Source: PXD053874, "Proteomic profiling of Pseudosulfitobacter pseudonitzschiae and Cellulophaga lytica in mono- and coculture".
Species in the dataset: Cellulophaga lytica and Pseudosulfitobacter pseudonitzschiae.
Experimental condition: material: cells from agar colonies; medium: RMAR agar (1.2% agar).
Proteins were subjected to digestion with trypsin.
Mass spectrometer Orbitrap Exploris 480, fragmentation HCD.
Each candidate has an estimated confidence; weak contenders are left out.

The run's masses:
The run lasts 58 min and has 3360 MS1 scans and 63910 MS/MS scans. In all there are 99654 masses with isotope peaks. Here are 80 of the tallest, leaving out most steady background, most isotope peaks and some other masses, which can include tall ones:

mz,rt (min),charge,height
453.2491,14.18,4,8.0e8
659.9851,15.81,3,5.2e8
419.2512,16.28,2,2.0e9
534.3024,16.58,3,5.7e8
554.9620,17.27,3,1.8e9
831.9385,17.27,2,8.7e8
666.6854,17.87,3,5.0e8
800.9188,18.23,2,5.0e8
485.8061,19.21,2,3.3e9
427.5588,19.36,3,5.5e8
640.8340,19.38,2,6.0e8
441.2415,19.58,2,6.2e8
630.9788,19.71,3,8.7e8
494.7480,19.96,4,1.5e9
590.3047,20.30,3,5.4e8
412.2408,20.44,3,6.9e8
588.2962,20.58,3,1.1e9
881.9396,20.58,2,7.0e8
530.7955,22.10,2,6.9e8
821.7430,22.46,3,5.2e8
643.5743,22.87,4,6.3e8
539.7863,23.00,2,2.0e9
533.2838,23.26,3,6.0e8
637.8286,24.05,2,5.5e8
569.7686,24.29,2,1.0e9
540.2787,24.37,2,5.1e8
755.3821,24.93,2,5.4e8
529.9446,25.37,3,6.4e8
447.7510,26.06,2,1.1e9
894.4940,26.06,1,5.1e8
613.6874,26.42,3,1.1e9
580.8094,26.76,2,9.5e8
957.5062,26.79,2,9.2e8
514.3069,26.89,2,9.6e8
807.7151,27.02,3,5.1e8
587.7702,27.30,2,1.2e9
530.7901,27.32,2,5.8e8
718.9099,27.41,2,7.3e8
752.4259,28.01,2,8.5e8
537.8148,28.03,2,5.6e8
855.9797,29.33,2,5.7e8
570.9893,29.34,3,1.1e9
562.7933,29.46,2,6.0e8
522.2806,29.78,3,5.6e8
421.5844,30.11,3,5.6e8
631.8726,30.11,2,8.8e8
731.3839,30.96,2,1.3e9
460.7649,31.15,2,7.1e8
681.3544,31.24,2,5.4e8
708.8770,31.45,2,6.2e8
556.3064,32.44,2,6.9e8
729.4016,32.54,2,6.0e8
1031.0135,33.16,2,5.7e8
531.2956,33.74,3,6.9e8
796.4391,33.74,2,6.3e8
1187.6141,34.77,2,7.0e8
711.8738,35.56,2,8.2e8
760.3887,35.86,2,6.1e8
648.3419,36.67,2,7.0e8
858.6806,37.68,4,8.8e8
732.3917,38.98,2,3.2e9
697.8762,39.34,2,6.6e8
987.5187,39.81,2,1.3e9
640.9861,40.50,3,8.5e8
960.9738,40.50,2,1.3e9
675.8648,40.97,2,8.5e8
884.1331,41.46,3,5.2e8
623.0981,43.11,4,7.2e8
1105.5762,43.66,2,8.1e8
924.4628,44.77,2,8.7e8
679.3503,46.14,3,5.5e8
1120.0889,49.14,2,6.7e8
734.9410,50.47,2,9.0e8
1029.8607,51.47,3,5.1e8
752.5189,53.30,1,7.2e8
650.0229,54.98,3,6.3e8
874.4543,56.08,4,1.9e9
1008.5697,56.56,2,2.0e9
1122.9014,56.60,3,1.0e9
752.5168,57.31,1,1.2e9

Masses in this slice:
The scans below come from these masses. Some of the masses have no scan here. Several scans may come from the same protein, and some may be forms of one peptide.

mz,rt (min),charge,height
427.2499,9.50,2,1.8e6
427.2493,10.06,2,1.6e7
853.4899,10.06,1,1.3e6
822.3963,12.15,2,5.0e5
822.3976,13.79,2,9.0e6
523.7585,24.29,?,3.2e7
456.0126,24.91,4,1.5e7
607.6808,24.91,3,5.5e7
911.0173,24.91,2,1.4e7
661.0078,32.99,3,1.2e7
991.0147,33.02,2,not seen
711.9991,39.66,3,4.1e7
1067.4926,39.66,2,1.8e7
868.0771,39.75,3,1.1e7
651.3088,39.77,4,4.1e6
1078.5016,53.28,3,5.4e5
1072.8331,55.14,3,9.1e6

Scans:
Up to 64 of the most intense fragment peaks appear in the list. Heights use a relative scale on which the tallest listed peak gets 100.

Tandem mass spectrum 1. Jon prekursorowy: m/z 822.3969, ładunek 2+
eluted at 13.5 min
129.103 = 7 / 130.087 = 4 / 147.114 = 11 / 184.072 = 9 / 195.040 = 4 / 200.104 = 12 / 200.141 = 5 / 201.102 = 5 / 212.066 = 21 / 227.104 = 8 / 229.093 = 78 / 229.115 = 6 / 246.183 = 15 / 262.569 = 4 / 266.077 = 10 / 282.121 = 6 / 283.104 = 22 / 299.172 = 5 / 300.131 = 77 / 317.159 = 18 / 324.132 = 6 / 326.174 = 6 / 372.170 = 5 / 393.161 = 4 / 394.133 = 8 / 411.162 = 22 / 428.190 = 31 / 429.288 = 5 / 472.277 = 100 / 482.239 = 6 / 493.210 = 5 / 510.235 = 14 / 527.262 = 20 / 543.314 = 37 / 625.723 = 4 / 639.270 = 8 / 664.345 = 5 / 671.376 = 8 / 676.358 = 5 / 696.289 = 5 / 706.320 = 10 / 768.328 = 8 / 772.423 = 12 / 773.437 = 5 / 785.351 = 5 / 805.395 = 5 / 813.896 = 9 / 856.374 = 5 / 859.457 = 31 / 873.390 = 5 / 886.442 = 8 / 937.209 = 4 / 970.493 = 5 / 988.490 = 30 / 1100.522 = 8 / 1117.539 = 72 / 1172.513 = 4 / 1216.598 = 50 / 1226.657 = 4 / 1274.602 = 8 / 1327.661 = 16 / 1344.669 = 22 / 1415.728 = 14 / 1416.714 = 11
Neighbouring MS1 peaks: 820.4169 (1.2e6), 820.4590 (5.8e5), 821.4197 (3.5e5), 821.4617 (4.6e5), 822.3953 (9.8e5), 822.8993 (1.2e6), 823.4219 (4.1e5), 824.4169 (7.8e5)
Peak assignments: 147.114 (y1 +K) | 246.183 (y2 +V) | 472.277 (y4 +PE) | 543.314 (y5 +A) | 671.376 (y6 +Q) | 772.423 (y7 +T) | 859.457 (y8 +S) | 988.490 (y9 +E) | 1117.539 (y10 +E) | 1216.598 (y11 +V) | 1344.669 (y12 +Q) | 1415.728 (y13 +A) | 229.093 (b2 +NN) | 300.131 (b3 +A) | 428.190 (b4 +Q) | 527.262 (b5 +V) | 785.351 (b7 +EE) | 1172.513 (b11) | 129.103 (y1-H2O) | 130.087 (y1-NH3) | 970.493 (y9-H2O) | 1100.522 (y10-NH3) | 1327.661 (y12-NH3) | 212.066 (b2-NH3) | 282.121 (b3-H2O) | 283.104 (b3-NH3) | 411.162 (b4-NH3) | 510.235 (b5-NH3) | 639.270 (b6-NH3) | 768.328 (b7-NH3) | 201.102 (a2) | 813.896 (precursor-NH3++) | 200.104 (internal AQ) | 227.104 (internal PE) | 299.172 (internal AQV) | 326.174 (internal PEV)
Sequence: NNAQVEESTQAPEVK - confident

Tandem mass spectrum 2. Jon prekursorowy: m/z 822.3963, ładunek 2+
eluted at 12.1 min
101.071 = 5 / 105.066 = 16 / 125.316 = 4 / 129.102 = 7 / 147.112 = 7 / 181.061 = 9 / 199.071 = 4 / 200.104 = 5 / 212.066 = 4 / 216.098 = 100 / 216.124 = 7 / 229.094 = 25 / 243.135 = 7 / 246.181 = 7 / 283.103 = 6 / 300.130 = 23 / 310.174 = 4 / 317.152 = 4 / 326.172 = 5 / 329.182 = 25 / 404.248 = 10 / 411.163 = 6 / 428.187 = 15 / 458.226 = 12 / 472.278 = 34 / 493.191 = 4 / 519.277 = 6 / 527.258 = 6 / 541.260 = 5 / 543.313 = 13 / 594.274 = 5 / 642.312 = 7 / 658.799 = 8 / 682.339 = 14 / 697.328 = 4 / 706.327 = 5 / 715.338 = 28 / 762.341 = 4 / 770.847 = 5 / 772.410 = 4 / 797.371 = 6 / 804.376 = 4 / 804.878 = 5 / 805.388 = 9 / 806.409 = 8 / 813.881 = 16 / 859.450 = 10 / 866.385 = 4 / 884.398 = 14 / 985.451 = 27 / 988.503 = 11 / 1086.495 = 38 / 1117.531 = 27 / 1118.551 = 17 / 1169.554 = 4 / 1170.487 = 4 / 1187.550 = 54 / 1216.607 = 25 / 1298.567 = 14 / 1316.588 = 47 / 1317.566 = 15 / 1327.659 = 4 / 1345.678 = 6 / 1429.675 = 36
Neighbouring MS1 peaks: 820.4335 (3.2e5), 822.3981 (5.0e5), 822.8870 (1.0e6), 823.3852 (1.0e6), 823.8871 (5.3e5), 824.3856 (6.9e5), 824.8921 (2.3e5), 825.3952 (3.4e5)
The same precursor as scan 1. Recurring here: that scan's y2, y4, y5, y7, y8, y9, y10 and y11.
Peak assignments: 147.112 (y1 +K) | 246.181 (y2 +V) | 472.278 (y4 +PE) | 543.313 (y5 +A) | 772.410 (y7 +TQ) | 859.450 (y8 +S) | 988.503 (y9 +E) | 1117.531 (y10 +E) | 1216.607 (y11 +V) | 229.094 (b2 +NN) | 300.130 (b3 +A) | 428.187 (b4 +Q) | 527.258 (b5 +V) | 129.102 (y1-H2O) | 212.066 (b2-NH3) | 283.103 (b3-NH3) | 411.163 (b4-NH3) | 813.881 (precursor-NH3++) | 326.172 (internal PEV) | 101.071 (imm. Q)
Sequence: NNAQVEESTQAPEVK - confident
Further peaks fit a co-eluting peptide: SQIETTTSDYDKEK [z=2] - 216.098 (b2) | 329.182 (b3) | 404.248 (y3) | 458.226 (b4) | 519.277 (y4) | 682.339 (y5) | 797.371 (y6) | 884.398 (y7) | 985.451 (y8) | 1086.495 (y9) | 1187.550 (y10) | 1316.588 (y11) | 1429.675 (y12)

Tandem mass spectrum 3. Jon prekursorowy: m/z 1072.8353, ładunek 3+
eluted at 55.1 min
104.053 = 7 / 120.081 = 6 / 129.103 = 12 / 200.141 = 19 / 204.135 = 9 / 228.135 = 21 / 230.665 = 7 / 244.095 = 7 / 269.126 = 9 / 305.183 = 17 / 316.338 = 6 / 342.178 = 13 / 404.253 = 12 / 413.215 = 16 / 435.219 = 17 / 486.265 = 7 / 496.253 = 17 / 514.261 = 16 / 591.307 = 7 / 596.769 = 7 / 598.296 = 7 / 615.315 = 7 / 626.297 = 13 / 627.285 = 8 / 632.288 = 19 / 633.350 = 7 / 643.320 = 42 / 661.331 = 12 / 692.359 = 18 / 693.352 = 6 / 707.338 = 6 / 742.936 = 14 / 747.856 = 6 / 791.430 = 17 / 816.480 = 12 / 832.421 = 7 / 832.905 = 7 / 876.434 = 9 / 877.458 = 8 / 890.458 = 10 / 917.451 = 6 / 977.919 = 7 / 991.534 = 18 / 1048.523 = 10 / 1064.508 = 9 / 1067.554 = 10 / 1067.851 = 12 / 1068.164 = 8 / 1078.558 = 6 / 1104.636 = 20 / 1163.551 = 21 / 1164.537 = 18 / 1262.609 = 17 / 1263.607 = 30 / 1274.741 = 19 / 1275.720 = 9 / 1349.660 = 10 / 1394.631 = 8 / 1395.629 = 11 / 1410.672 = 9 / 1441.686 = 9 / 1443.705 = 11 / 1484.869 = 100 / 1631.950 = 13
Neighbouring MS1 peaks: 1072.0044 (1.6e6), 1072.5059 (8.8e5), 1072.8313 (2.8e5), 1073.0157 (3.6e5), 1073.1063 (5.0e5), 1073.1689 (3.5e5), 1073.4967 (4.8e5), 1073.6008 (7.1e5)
Peak assignments: 204.135 (y2 +GK) | 305.183 (y3 +T) | 404.253 (y4 +V) | 876.434 (y8) | 1048.523 (y10 +TA) | 1163.551 (y11 +D) | 1262.609 (y12 +V) | 596.769 (b10++) | 632.288 (b11++ +A) | 1394.631 (b12 +M) | 129.103 (y1-H2O) | 104.053 (imm. M) | 120.081 (imm. F) | 1395.629 (b12 M+1)
Sequence: VDDSKLEEFEAMVAENFVDTADEEVVTGK - probable

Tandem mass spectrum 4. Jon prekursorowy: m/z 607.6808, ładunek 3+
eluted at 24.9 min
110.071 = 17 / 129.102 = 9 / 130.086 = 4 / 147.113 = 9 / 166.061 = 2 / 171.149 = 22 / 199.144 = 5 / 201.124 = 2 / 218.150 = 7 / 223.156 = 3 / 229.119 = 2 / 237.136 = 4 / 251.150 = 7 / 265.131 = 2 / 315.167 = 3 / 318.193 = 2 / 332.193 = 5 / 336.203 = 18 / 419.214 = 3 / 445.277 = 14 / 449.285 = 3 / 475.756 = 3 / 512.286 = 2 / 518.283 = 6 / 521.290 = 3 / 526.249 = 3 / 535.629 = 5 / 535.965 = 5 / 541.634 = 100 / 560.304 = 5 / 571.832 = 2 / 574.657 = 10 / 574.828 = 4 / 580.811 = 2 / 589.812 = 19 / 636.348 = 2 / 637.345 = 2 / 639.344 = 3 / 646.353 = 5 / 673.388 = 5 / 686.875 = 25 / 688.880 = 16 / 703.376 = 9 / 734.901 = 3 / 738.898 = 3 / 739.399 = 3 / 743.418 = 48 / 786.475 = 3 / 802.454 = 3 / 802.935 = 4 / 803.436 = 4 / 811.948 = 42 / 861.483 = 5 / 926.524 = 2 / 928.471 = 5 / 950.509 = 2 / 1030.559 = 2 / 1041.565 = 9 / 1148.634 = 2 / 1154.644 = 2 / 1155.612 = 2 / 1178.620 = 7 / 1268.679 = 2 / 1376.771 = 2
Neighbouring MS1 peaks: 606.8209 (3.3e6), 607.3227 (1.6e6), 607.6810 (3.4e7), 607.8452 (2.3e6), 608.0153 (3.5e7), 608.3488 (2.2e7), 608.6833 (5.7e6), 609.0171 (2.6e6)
Peak assignments: 147.113 (y1 +K) | 218.150 (y2 +A) | 332.193 (y3 +N) | 445.277 (y4 +I) | 560.304 (y5 +D) | 673.388 (y6 +I) | 786.475 (y7 +I) | 571.832 (y10++ +REA) | 636.348 (y11++ +E) | 686.875 (y12++ +T) | 743.418 (y13++ +L) | 811.948 (y14++ +H) | 541.634 (y14+++) | 861.483 (y15++ +V) | 574.657 (y15+++) | 199.144 (b2 +VV) | 336.203 (b3 +H) | 449.285 (b4 +L) | 518.283 (b9++) | 1148.634 (b10 +I) | 574.828 (b10++) | 688.880 (b12++ +ID) | 129.102 (y1-H2O) | 130.086 (y1-NH3) | 201.124 (y2-NH3) | 315.167 (y3-NH3) | 734.901 (y13-NH3++) | 802.935 (y14-H2O++) | 803.436 (y14-NH3++) | 318.193 (b3-H2O) | 171.149 (a2) | 223.156 (internal HL-CO) | 229.119 (internal ID) | 237.136 (internal VH) | 251.150 (internal HL) | 110.071 (imm. H)
Sequence: VVHLTEREAIIDINAK - confident

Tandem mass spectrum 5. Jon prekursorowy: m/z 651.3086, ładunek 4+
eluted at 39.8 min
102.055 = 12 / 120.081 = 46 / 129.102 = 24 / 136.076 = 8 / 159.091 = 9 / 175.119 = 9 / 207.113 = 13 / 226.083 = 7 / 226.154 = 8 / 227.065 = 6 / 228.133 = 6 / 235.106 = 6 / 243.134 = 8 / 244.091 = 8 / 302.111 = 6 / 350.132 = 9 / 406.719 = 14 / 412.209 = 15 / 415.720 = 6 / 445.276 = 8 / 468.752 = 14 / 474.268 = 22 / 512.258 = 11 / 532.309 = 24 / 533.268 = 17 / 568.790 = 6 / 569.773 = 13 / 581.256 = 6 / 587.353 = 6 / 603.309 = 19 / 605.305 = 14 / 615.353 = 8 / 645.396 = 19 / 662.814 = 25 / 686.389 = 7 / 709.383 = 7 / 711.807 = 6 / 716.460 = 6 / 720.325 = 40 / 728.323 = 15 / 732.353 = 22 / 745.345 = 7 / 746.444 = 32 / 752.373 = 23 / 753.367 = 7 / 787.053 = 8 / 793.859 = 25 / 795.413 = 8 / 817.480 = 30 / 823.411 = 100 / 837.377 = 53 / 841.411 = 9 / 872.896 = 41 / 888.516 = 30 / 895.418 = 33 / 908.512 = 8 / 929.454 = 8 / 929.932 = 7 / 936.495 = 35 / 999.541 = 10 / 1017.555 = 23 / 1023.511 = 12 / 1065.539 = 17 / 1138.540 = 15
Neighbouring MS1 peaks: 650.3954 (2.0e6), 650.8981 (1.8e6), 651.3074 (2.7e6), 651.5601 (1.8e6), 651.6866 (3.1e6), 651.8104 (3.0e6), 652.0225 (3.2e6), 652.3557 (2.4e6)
Peak assignments: 175.119 (y1 +R) | 474.268 (y4 +GIE) | 603.309 (y5 +E) | 732.353 (y6 +E) | 895.418 (y7 +Y) | 1023.511 (y8 +K) | 512.258 (y8++) | 1138.540 (y9 +D) | 569.773 (y9++) | 662.814 (y10++ +W) | 720.325 (y11++ +D) | 793.859 (y12++ +F) | 837.377 (y13++ +S) | 872.896 (y14++ +A) | 787.053 (y19+++) | 244.091 (b2 +QD) | 745.345 (b6) | 711.807 (y11-NH3++) | 226.083 (b2-H2O) | 227.065 (b2-NH3) | 581.256 (b5-NH3) | 728.323 (b6-NH3) | 841.411 (b7-NH3) | 207.113 (internal SF-CO) | 226.154 (internal PK) | 235.106 (internal SF) | 243.134 (internal IE) | 615.353 (internal PKEFL) | 686.389 (internal PKEFLA) | 102.055 (imm. E) | 120.081 (imm. F) | 136.076 (imm. Y) | 159.091 (imm. W)
Sequence: QDPKEFLASFDWDKYEEGIER - confident
Further peaks fit a co-eluting peptide: RLYGDFAIEAATISNLAK [z=3] - 445.276 (y4) | 532.309 (y5) | 605.305 (b5) | 645.396 (y6) | 746.444 (y7) | 752.373 (b6) | 817.480 (y8) | 823.411 (b7) | 888.516 (y9) | 936.495 (b8) | 1017.555 (y10) | 1065.539 (b9)

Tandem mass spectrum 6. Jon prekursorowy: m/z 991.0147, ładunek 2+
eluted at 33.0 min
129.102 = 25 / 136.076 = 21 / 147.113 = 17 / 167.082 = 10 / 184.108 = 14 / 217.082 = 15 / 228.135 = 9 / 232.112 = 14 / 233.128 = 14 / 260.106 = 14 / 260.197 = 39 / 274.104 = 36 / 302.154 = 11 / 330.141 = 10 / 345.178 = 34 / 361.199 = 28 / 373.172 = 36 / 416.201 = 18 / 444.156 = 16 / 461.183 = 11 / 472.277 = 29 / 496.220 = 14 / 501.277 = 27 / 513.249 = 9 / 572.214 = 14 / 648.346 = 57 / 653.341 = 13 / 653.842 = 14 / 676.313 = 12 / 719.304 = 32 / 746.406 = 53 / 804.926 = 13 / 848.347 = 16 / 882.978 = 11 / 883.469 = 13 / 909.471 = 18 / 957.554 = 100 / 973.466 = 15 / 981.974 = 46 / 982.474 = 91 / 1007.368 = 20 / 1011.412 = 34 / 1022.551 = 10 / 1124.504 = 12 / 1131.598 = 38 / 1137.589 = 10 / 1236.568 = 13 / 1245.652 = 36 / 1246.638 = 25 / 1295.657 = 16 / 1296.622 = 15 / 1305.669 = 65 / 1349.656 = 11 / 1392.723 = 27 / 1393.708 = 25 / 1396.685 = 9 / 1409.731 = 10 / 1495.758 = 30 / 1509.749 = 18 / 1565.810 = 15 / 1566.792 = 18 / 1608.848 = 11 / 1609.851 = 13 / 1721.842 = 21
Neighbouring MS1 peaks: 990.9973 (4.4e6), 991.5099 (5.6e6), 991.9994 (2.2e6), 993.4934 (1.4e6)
Peak assignments: 147.113 (y1 +K) | 260.197 (y2 +L) | 472.277 (y4 +PD) | 1295.657 (y10) | 1495.758 (y12 +SL) | 1608.848 (y13 +I) | 804.926 (y13++) | 882.978 (y15++ +GV) | 217.082 (b2 +SE) | 274.104 (b3 +G) | 373.172 (b4 +V) | 1509.749 (b13) | 1721.842 (b15 +PD) | 129.102 (y1-H2O) | 345.178 (a4) | 136.076 (imm. Y) | 1609.851 (y13 M+1)
Sequence: SEGVISLNEFRYNPDLK - probable

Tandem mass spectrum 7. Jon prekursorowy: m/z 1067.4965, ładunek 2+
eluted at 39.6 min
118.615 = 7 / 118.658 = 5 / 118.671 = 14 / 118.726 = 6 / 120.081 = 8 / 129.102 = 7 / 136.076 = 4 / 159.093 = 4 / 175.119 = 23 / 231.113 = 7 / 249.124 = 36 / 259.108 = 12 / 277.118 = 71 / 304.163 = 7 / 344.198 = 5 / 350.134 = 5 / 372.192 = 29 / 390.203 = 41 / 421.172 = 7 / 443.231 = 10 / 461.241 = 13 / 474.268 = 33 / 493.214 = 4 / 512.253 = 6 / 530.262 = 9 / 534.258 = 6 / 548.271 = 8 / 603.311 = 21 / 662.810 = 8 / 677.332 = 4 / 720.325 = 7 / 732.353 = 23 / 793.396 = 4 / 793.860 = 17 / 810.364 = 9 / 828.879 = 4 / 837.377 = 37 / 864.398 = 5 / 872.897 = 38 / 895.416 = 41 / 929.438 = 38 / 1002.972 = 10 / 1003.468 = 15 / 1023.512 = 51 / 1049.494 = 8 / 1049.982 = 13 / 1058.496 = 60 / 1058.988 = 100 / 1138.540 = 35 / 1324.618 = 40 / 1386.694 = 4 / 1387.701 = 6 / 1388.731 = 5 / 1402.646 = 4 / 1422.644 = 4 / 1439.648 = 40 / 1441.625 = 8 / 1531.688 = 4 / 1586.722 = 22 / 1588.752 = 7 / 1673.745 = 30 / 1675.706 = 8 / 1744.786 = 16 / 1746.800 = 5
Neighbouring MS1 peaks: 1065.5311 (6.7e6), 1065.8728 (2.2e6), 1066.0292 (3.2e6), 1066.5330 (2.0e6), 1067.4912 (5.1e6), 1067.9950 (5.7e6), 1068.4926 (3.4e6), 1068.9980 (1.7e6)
Relative to scan 5, this peptide measures about 468.23 Da lighter. The peaks in common include that scan's y7, y8, y9, y10++, y11++, y12++, y13++ and y14++. Shifted by that mass: that scan's b6 to 277.118 (b2 here).
Peak assignments: 175.119 (y1 +R) | 304.163 (y2 +E) | 474.268 (y4 +GI) | 603.311 (y5 +E) | 732.353 (y6 +E) | 895.416 (y7 +Y) | 1023.512 (y8 +K) | 1138.540 (y9 +D) | 1324.618 (y10 +W) | 662.810 (y10++) | 1439.648 (y11 +D) | 720.325 (y11++) | 1586.722 (y12 +F) | 793.860 (y12++) | 1673.745 (y13 +S) | 837.377 (y13++) | 1744.786 (y14 +A) | 872.897 (y14++) | 929.438 (y15++ +L) | 1002.972 (y16++ +F) | 277.118 (b2 +EF) | 390.203 (b3 +L) | 461.241 (b4 +A) | 548.271 (b5 +S) | 810.364 (b7 +FD) | 1531.688 (b12) | 259.108 (b2-H2O) | 372.192 (b3-H2O) | 443.231 (b4-H2O) | 530.262 (b5-H2O) | 677.332 (b6-H2O) | 249.124 (a2) | 1058.496 (precursor-H2O++) | 1058.988 (precursor-NH3++) | 350.134 (internal SFD) | 421.172 (internal ASFD) | 120.081 (imm. F) | 136.076 (imm. Y) | 159.093 (imm. W) | 1003.468 (y16++ M+1)
Sequence: EFLASFDWDKYEEGIER - confident

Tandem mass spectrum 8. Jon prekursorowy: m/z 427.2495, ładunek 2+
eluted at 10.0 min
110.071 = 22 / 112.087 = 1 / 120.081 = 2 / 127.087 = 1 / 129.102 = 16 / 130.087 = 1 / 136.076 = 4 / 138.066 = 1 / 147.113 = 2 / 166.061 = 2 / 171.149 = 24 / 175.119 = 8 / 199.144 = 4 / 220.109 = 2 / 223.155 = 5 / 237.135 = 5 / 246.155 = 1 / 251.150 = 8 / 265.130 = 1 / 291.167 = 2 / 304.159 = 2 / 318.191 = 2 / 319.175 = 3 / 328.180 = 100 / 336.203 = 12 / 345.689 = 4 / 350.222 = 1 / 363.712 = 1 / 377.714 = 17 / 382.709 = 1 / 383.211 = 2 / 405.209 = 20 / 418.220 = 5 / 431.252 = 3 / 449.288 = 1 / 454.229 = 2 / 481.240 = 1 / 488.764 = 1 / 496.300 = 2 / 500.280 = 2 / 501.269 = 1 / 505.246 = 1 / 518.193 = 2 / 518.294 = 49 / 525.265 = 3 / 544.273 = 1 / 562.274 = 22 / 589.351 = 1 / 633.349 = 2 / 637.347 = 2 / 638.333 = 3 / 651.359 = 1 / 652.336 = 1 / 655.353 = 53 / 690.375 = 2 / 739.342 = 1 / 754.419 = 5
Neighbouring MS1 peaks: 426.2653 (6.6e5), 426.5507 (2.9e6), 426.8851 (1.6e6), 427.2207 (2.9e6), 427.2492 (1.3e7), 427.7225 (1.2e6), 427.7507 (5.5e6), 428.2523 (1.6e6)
Against scan 4, the neutral mass is about 967.54 Da lighter. Shared peaks include that scan's b2, b3 and b4. Shifted by that mass, divided by the ion's charge: that scan's y14++ to 328.180 (y5++ here), y15++ to 377.714 (y6++ here).
Peak assignments: 175.119 (y1 +R) | 304.159 (y2 +E) | 405.209 (y3 +T) | 518.294 (y4 +L) | 655.353 (y5 +H) | 328.180 (y5++) | 754.419 (y6 +V) | 377.714 (y6++) | 199.144 (b2 +VV) | 336.203 (b3 +H) | 449.288 (b4 +L) | 500.280 (y4-H2O) | 501.269 (y4-NH3) | 637.347 (y5-H2O) | 319.175 (y5-H2O++) | 318.191 (b3-H2O) | 171.149 (a2) | 223.155 (internal HL-CO) | 237.135 (internal VH) | 251.150 (internal HL) | 350.222 (internal VHL) | 481.240 (internal HLTE) | 110.071 (imm. H) | 112.087 (imm. R-NH3)
Sequence: VVHLTER - confident

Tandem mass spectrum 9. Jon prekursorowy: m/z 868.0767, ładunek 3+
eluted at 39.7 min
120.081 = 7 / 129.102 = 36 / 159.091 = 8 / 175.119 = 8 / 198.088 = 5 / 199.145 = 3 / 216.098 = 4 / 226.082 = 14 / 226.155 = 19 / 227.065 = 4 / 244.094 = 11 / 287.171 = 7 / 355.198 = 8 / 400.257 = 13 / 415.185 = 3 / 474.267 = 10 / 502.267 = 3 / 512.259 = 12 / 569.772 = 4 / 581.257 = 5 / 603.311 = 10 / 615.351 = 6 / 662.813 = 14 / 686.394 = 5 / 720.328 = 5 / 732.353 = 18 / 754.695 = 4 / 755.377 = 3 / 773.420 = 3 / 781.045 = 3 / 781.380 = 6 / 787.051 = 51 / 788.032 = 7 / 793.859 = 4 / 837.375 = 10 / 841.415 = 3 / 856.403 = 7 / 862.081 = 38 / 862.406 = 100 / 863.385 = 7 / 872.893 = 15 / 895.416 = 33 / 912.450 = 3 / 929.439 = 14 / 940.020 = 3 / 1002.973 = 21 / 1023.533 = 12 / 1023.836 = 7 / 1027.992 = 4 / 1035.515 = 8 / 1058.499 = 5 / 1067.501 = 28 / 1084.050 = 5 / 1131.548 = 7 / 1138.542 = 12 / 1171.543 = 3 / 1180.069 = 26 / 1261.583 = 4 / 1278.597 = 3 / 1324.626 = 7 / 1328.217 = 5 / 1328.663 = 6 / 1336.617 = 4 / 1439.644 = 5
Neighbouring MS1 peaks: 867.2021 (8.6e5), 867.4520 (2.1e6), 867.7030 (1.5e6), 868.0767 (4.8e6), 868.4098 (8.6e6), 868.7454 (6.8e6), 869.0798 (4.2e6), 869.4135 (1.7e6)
Same neutral mass as scan 5, at another charge and at about the same time. Recurring here: scan 5's y9, y9++, y10++, y11++, y12++, y13++, y14++ and y19+++.
Peak assignments: 175.119 (y1 +R) | 474.267 (y4 +GIE) | 603.311 (y5 +E) | 732.353 (y6 +E) | 895.416 (y7 +Y) | 512.259 (y8++ +K) | 1138.542 (y9 +D) | 569.772 (y9++) | 1324.626 (y10 +W) | 662.813 (y10++) | 1439.644 (y11 +D) | 720.328 (y11++) | 793.859 (y12++ +F) | 837.375 (y13++ +S) | 872.893 (y14++ +A) | 929.439 (y15++ +L) | 1002.973 (y16++ +F) | 1067.501 (y17++ +E) | 1131.548 (y18++ +K) | 754.695 (y18+++) | 1180.069 (y19++ +P) | 787.051 (y19+++) | 244.094 (b2 +QD) | 1278.597 (b11) | 1058.499 (y17-H2O++) | 1171.543 (y19-NH3++) | 226.082 (b2-H2O) | 227.065 (b2-NH3) | 581.257 (b5-NH3) | 841.415 (b7-NH3) | 912.450 (b8-NH3) | 1261.583 (b11-NH3) | 216.098 (a2) | 862.081 (precursor-H2O+++) | 862.406 (precursor-NH3+++) | 226.155 (internal PK) | 355.198 (internal PKE) | 502.267 (internal PKEF) | 615.351 (internal PKEFL) | 120.081 (imm. F) | 159.091 (imm. W)
Sequence: QDPKEFLASFDWDKYEEGIER - confident

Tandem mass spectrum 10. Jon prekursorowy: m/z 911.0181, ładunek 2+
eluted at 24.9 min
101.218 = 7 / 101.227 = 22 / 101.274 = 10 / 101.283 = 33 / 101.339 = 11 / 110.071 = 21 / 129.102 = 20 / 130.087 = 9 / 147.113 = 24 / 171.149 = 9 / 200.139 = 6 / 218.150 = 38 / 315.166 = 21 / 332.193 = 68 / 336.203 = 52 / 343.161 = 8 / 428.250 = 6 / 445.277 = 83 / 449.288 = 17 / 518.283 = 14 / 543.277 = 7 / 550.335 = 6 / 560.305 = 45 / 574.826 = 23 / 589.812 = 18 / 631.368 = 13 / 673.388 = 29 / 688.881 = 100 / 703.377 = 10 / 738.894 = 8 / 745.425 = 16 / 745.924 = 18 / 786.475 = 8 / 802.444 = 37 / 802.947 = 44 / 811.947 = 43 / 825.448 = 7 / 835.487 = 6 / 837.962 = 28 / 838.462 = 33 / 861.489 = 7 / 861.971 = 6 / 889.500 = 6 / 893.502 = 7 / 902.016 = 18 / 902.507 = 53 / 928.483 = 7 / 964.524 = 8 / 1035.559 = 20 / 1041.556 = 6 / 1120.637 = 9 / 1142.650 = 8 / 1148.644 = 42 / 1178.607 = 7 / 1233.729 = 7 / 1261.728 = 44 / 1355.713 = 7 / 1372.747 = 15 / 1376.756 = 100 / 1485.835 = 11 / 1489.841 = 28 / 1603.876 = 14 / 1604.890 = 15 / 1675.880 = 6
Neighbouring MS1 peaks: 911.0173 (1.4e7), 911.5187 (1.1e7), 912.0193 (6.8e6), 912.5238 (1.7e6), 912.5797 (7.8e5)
The same neutral mass as scan 4, in a different charge state and at about the same time. The peaks in common include that scan's y2, y3, y4, y5, y6, y7, y14++ and y15++.
Peak assignments: 147.113 (y1 +K) | 218.150 (y2 +A) | 332.193 (y3 +N) | 445.277 (y4 +I) | 560.305 (y5 +D) | 673.388 (y6 +I) | 786.475 (y7 +I) | 1142.650 (y10 +REA) | 1372.747 (y12 +TE) | 1485.835 (y13 +L) | 811.947 (y14++ +H) | 861.489 (y15++ +V) | 336.203 (b3 +VVH) | 449.288 (b4 +L) | 550.335 (b5 +T) | 835.487 (b7 +ER) | 964.524 (b8 +E) | 1035.559 (b9 +A) | 518.283 (b9++) | 1148.644 (b10 +I) | 574.826 (b10++) | 1261.728 (b11 +I) | 631.368 (b11++) | 1376.756 (b12 +D) | 688.881 (b12++) | 1489.841 (b13 +I) | 745.425 (b13++) | 1603.876 (b14 +N) | 802.444 (b14++) | 837.962 (b15++ +A) | 129.102 (y1-H2O) | 130.087 (y1-NH3) | 200.139 (y2-H2O) | 315.166 (y3-NH3) | 428.250 (y4-NH3) | 543.277 (y5-NH3) | 1355.713 (y12-NH3) | 1604.890 (y14-H2O) | 802.947 (y14-H2O++) | 171.149 (a2) | 1233.729 (a11) | 902.016 (precursor-H2O++) | 902.507 (precursor-NH3++) | 343.161 (internal DIN) | 110.071 (imm. H) | 745.924 (b13++ M+1) | 838.462 (b15++ M+1)
Sequence: VVHLTEREAIIDINAK - confident

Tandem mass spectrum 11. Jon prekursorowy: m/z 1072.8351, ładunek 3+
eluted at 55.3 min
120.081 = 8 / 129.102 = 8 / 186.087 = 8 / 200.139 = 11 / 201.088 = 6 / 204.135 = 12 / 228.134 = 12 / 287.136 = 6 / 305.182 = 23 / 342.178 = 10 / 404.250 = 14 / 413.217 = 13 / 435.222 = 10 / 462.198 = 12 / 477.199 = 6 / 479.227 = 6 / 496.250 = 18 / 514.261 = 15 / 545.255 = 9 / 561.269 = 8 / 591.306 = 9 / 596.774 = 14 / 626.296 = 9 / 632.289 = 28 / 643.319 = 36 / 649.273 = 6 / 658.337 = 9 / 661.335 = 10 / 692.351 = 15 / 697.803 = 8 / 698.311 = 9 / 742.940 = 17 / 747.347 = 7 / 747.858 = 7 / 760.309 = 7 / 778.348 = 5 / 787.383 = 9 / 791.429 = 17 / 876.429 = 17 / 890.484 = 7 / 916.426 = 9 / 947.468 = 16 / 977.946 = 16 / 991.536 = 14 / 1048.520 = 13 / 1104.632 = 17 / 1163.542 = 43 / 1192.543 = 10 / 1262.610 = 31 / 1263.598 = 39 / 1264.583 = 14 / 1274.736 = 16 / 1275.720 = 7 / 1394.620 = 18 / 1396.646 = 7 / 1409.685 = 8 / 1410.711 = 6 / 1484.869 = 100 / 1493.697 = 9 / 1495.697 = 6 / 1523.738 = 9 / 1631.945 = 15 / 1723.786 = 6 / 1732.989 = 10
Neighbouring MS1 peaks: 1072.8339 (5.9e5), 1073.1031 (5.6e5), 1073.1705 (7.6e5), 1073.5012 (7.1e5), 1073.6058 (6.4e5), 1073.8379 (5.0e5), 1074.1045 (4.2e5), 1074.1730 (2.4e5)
The same precursor as scan 3 and at about the same time. Recurring here: scan 3's b12, y2, y3, y4, y8, y10, y11 and y12.
Peak assignments: 204.135 (y2 +GK) | 305.182 (y3 +T) | 404.250 (y4 +V) | 876.429 (y8) | 947.468 (y9 +A) | 1048.520 (y10 +T) | 1163.542 (y11 +D) | 1262.610 (y12 +V) | 1409.685 (y13 +F) | 1523.738 (y14 +N) | 1723.786 (y16 +AE) | 545.255 (b5) | 658.337 (b6 +L) | 787.383 (b7 +E) | 916.426 (b8 +E) | 1192.543 (b10 +FE) | 596.774 (b10++) | 1263.598 (b11 +A) | 632.289 (b11++) | 1394.620 (b12 +M) | 697.803 (b12++) | 1493.697 (b13 +V) | 747.347 (b13++) | 977.946 (b17++) | 129.102 (y1-H2O) | 201.088 (internal EA) | 462.198 (internal AENF) | 477.199 (internal EFEA) | 120.081 (imm. F) | 698.311 (b12++ M+1)
Sequence: VDDSKLEEFEAMVAENFVDTADEEVVTGK - confident

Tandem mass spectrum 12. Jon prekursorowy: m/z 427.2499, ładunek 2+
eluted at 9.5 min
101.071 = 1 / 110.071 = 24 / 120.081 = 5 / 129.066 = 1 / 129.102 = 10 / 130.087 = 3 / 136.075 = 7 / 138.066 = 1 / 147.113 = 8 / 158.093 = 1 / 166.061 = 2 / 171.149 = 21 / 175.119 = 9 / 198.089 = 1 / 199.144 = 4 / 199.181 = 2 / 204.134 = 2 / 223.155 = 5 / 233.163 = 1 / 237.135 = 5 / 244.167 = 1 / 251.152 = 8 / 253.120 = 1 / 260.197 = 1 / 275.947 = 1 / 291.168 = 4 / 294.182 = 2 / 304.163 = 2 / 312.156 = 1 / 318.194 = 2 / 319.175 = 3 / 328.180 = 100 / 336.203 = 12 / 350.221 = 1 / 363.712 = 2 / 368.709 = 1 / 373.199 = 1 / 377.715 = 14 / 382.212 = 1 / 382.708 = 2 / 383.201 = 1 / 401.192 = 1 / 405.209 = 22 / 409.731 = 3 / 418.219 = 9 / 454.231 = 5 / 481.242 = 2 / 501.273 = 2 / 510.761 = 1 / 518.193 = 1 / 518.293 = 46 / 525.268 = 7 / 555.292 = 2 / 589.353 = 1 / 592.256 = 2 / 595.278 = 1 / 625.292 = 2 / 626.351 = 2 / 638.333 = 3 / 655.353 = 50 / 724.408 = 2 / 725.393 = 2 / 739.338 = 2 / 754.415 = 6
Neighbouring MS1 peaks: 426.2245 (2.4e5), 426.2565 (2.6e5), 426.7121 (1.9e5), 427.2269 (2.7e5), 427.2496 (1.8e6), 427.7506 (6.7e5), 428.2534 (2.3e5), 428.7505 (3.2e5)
The same precursor as scan 8. The peaks in common include that scan's y1, y2, y3, y4, y5, y5++, y6 and y6++.
Peak assignments: 175.119 (y1 +R) | 304.163 (y2 +E) | 405.209 (y3 +T) | 518.293 (y4 +L) | 655.353 (y5 +H) | 328.180 (y5++) | 754.415 (y6 +V) | 377.715 (y6++) | 199.144 (b2 +VV) | 336.203 (b3 +H) | 158.093 (y1-NH3) | 319.175 (y5-H2O++) | 368.709 (y6-H2O++) | 318.194 (b3-H2O) | 171.149 (a2) | 223.155 (internal HL-CO) | 237.135 (internal VH) | 251.152 (internal HL) | 350.221 (internal VHL) | 481.242 (internal HLTE) | 110.071 (imm. H)
Sequence: VVHLTER - confident

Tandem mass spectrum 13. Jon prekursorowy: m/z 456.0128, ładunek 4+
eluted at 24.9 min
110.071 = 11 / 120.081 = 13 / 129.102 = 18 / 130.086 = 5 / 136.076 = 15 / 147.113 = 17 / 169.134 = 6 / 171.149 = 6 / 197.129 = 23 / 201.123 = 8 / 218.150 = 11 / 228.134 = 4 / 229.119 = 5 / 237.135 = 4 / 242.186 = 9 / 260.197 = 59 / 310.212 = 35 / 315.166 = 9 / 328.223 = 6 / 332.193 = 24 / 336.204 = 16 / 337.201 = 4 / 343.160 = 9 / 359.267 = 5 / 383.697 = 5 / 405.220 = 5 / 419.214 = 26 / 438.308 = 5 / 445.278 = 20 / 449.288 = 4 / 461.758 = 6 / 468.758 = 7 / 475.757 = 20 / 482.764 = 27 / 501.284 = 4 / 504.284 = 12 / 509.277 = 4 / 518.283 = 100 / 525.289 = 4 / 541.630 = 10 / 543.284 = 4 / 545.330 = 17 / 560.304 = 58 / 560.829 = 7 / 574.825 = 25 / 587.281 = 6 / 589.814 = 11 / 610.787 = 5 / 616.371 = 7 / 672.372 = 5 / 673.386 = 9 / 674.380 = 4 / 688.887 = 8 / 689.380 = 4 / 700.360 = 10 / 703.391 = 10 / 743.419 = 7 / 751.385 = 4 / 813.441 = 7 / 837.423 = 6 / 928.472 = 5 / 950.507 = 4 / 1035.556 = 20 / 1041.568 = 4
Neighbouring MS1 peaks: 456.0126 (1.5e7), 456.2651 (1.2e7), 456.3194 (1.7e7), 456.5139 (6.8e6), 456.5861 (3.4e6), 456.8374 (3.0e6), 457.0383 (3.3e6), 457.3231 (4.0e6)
The same neutral mass as scan 10, at another charge and at about the same time. Recurring here: that scan's b10++, b12++, y1, y2, y3, y4, y5 and y6.
Peak assignments: 147.113 (y1 +K) | 218.150 (y2 +A) | 332.193 (y3 +N) | 445.278 (y4 +I) | 560.304 (y5 +D) | 673.386 (y6 +I) | 337.201 (y6++) | 743.419 (y13++) | 541.630 (y14+++ +H) | 336.204 (b3 +VVH) | 449.288 (b4 +L) | 482.764 (b8++) | 1035.556 (b9 +A) | 518.283 (b9++) | 574.825 (b10++ +I) | 688.887 (b12++ +ID) | 129.102 (y1-H2O) | 130.086 (y1-NH3) | 201.123 (y2-NH3) | 315.166 (y3-NH3) | 509.277 (b9-H2O++) | 171.149 (a2) | 228.134 (internal IN) | 229.119 (internal ID) | 237.135 (internal VH) | 343.160 (internal DIN) | 110.071 (imm. H)
Sequence: VVHLTEREAIIDINAK - confident

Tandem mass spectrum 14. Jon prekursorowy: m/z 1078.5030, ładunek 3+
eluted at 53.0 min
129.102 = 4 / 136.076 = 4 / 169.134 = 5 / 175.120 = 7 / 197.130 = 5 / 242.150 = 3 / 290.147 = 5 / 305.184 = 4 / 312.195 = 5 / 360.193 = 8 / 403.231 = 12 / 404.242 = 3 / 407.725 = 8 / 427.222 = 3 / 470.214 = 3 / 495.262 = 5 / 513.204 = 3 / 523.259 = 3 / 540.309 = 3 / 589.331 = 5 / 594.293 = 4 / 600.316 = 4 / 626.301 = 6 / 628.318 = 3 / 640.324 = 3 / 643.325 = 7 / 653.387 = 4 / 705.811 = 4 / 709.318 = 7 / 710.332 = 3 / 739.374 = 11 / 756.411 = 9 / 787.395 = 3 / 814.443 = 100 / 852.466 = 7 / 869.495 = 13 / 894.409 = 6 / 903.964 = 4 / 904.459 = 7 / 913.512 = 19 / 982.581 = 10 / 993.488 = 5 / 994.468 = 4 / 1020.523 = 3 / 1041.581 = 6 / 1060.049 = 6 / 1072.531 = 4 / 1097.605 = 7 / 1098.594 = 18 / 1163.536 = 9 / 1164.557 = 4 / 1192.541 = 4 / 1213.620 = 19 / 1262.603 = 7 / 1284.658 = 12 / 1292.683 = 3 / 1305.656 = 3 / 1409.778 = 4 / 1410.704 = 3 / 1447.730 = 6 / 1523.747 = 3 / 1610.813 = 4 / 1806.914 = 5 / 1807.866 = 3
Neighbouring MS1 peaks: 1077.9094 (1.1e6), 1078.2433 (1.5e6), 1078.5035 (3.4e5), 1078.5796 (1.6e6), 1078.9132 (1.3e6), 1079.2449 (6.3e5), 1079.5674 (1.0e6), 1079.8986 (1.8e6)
Peak assignments: 305.184 (y3 +TGK) | 404.242 (y4 +V) | 1163.536 (y11) | 1262.603 (y12 +V) | 1523.747 (y14 +NF) | 787.395 (b7) | 1192.541 (b10 +EFE) | 705.811 (b12++ +AM(ox)) | 129.102 (y1-H2O) | 640.324 (b6-H2O)
Sequence: VDDSKLEEFEAM(ox)VAENFVDTADEEVVTGK at M+1 - probable

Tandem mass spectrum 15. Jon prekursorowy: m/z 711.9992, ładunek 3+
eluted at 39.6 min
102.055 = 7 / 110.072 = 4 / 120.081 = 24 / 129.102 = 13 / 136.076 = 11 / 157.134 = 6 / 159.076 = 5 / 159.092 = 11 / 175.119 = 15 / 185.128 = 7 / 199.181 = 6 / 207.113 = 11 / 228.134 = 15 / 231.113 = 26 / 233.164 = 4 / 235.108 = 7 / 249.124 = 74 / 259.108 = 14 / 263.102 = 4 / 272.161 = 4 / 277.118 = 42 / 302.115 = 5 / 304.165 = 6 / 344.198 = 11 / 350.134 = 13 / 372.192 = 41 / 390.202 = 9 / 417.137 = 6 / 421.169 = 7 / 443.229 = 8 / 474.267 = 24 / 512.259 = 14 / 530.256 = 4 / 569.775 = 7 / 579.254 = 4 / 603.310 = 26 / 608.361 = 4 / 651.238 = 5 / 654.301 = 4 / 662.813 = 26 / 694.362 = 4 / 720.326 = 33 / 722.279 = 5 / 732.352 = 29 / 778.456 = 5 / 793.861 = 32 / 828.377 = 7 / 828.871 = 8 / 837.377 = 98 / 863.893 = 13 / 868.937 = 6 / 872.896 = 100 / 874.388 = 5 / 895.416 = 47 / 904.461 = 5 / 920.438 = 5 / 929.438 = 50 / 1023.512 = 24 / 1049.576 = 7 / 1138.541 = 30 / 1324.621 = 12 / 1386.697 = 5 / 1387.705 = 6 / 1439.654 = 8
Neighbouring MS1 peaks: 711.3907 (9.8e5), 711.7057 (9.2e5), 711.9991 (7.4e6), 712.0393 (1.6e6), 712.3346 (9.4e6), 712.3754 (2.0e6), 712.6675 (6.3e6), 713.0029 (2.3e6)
The same neutral mass as scan 7, at another charge and at about the same time. Recurring here: scan 7's y10, y10++, y11, y11++, y12++, y13++, y14++ and y15++.
Peak assignments: 175.119 (y1 +R) | 304.165 (y2 +E) | 474.267 (y4 +GI) | 603.310 (y5 +E) | 732.352 (y6 +E) | 895.416 (y7 +Y) | 1023.512 (y8 +K) | 512.259 (y8++) | 1138.541 (y9 +D) | 569.775 (y9++) | 1324.621 (y10 +W) | 662.813 (y10++) | 1439.654 (y11 +D) | 720.326 (y11++) | 793.861 (y12++ +F) | 837.377 (y13++ +S) | 872.896 (y14++ +A) | 929.438 (y15++ +L) | 277.118 (b2 +EF) | 390.202 (b3 +L) | 654.301 (y10-NH3++) | 828.377 (y13-H2O++) | 828.871 (y13-NH3++) | 863.893 (y14-H2O++) | 920.438 (y15-H2O++) | 259.108 (b2-H2O) | 372.192 (b3-H2O) | 443.229 (b4-H2O) | 102.055 (a1) | 249.124 (a2) | 157.134 (internal LA-CO) | 159.076 (internal AS) | 185.128 (internal LA) | 207.113 (internal SF-CO) | 235.108 (internal SF) | 263.102 (internal FD) | 272.161 (internal LAS) | 302.115 (internal DW) | 350.134 (internal SFD) | 421.169 (internal ASFD) | 120.081 (imm. F) | 136.076 (imm. Y) | 159.092 (imm. W)
Sequence: EFLASFDWDKYEEGIER - confident

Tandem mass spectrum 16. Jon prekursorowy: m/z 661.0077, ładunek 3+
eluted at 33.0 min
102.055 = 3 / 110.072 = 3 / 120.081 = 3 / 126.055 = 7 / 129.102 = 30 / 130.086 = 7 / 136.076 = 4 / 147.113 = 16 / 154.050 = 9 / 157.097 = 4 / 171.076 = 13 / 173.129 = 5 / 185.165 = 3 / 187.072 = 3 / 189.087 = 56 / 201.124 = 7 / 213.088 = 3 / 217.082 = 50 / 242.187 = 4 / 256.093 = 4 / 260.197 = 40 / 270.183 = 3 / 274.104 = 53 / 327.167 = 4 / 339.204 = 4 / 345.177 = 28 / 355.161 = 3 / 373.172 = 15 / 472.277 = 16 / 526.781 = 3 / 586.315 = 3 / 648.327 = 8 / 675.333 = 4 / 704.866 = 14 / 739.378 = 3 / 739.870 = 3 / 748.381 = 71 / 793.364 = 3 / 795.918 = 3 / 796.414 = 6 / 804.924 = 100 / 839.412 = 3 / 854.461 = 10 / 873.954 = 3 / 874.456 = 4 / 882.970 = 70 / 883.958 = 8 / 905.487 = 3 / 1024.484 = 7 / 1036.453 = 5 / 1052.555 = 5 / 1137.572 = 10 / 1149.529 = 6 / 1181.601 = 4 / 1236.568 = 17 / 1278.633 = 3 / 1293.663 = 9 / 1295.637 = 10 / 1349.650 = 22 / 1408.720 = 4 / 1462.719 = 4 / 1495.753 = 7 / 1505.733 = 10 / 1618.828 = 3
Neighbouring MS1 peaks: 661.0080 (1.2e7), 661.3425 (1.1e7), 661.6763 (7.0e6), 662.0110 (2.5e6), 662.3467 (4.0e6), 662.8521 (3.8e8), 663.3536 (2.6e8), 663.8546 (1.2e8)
Same neutral mass as scan 6, in a different charge state and at about the same time. Shared peaks include that scan's b4, y1, y2, y4, y10, y12, y13++ and y15++.
Peak assignments: 147.113 (y1 +K) | 260.197 (y2 +L) | 472.277 (y4 +PD) | 586.315 (y5 +N) | 905.487 (y7 +RY) | 1052.555 (y8 +F) | 526.781 (y8++) | 1181.601 (y9 +E) | 1295.637 (y10 +N) | 648.327 (y10++) | 1408.720 (y11 +L) | 704.866 (y11++) | 1495.753 (y12 +S) | 748.381 (y12++) | 804.924 (y13++ +I) | 854.461 (y14++ +V) | 882.970 (y15++ +G) | 217.082 (b2 +SE) | 274.104 (b3 +G) | 373.172 (b4 +V) | 129.102 (y1-H2O) | 130.086 (y1-NH3) | 242.187 (y2-H2O) | 739.378 (y12-H2O++) | 739.870 (y12-NH3++) | 795.918 (y13-H2O++) | 796.414 (y13-NH3++) | 874.456 (y15-NH3++) | 256.093 (b3-H2O) | 355.161 (b4-H2O) | 189.087 (a2) | 345.177 (a4) | 157.097 (internal GV) | 173.129 (internal IS-CO) | 187.072 (internal EG) | 201.124 (internal IS) | 213.088 (internal PD) | 270.183 (internal GVI) | 102.055 (imm. E) | 120.081 (imm. F) | 136.076 (imm. Y)
Sequence: SEGVISLNEFRYNPDLK - confident

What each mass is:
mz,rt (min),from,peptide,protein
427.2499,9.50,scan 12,VVHLTER,Small ribosomal subunit protein bS1 (F0RGI8)
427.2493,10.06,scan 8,VVHLTER,Small ribosomal subunit protein bS1 (F0RGI8)
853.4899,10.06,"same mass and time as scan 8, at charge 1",VVHLTER,Small ribosomal subunit protein bS1 (F0RGI8)
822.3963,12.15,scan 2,NNAQVEESTQAPEVK,Small ribosomal subunit protein bS1 (F0RGI8)
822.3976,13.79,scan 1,NNAQVEESTQAPEVK,Small ribosomal subunit protein bS1 (F0RGI8)
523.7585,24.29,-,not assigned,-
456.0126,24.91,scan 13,VVHLTEREAIIDINAK,Small ribosomal subunit protein bS1 (F0RGI8)
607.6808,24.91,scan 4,VVHLTEREAIIDINAK,Small ribosomal subunit protein bS1 (F0RGI8)
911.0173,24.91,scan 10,VVHLTEREAIIDINAK,Small ribosomal subunit protein bS1 (F0RGI8)
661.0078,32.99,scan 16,SEGVISLNEFRYNPDLK,Small ribosomal subunit protein bS1 (F0RGI8)
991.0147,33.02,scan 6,SEGVISLNEFRYNPDLK,Small ribosomal subunit protein bS1 (F0RGI8)
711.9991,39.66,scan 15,EFLASFDWDKYEEGIER,Small ribosomal subunit protein bS1 (F0RGI8)
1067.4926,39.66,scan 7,EFLASFDWDKYEEGIER,Small ribosomal subunit protein bS1 (F0RGI8)
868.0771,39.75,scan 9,QDPKEFLASFDWDKYEEGIER,Small ribosomal subunit protein bS1 (F0RGI8)
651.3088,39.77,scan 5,QDPKEFLASFDWDKYEEGIER,Small ribosomal subunit protein bS1 (F0RGI8)
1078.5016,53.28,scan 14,VDDSKLEEFEAM(ox)VAENFVDTADEEVVTGK at M+1,Small ribosomal subunit protein bS1 (F0RGI8)
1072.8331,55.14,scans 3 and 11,VDDSKLEEFEAMVAENFVDTADEEVVTGK,Small ribosomal subunit protein bS1 (F0RGI8)

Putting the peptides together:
- Scans 1, 2, 3, 4, 5, 6, 7, 8, 9, 10, 11, 12, 13, 14, 15 and 16: 7 peptides of Small ribosomal subunit protein bS1 (Celly_0178, F0RGI8). These scans cover residues 6-20 and 26-108 of its 610 residues.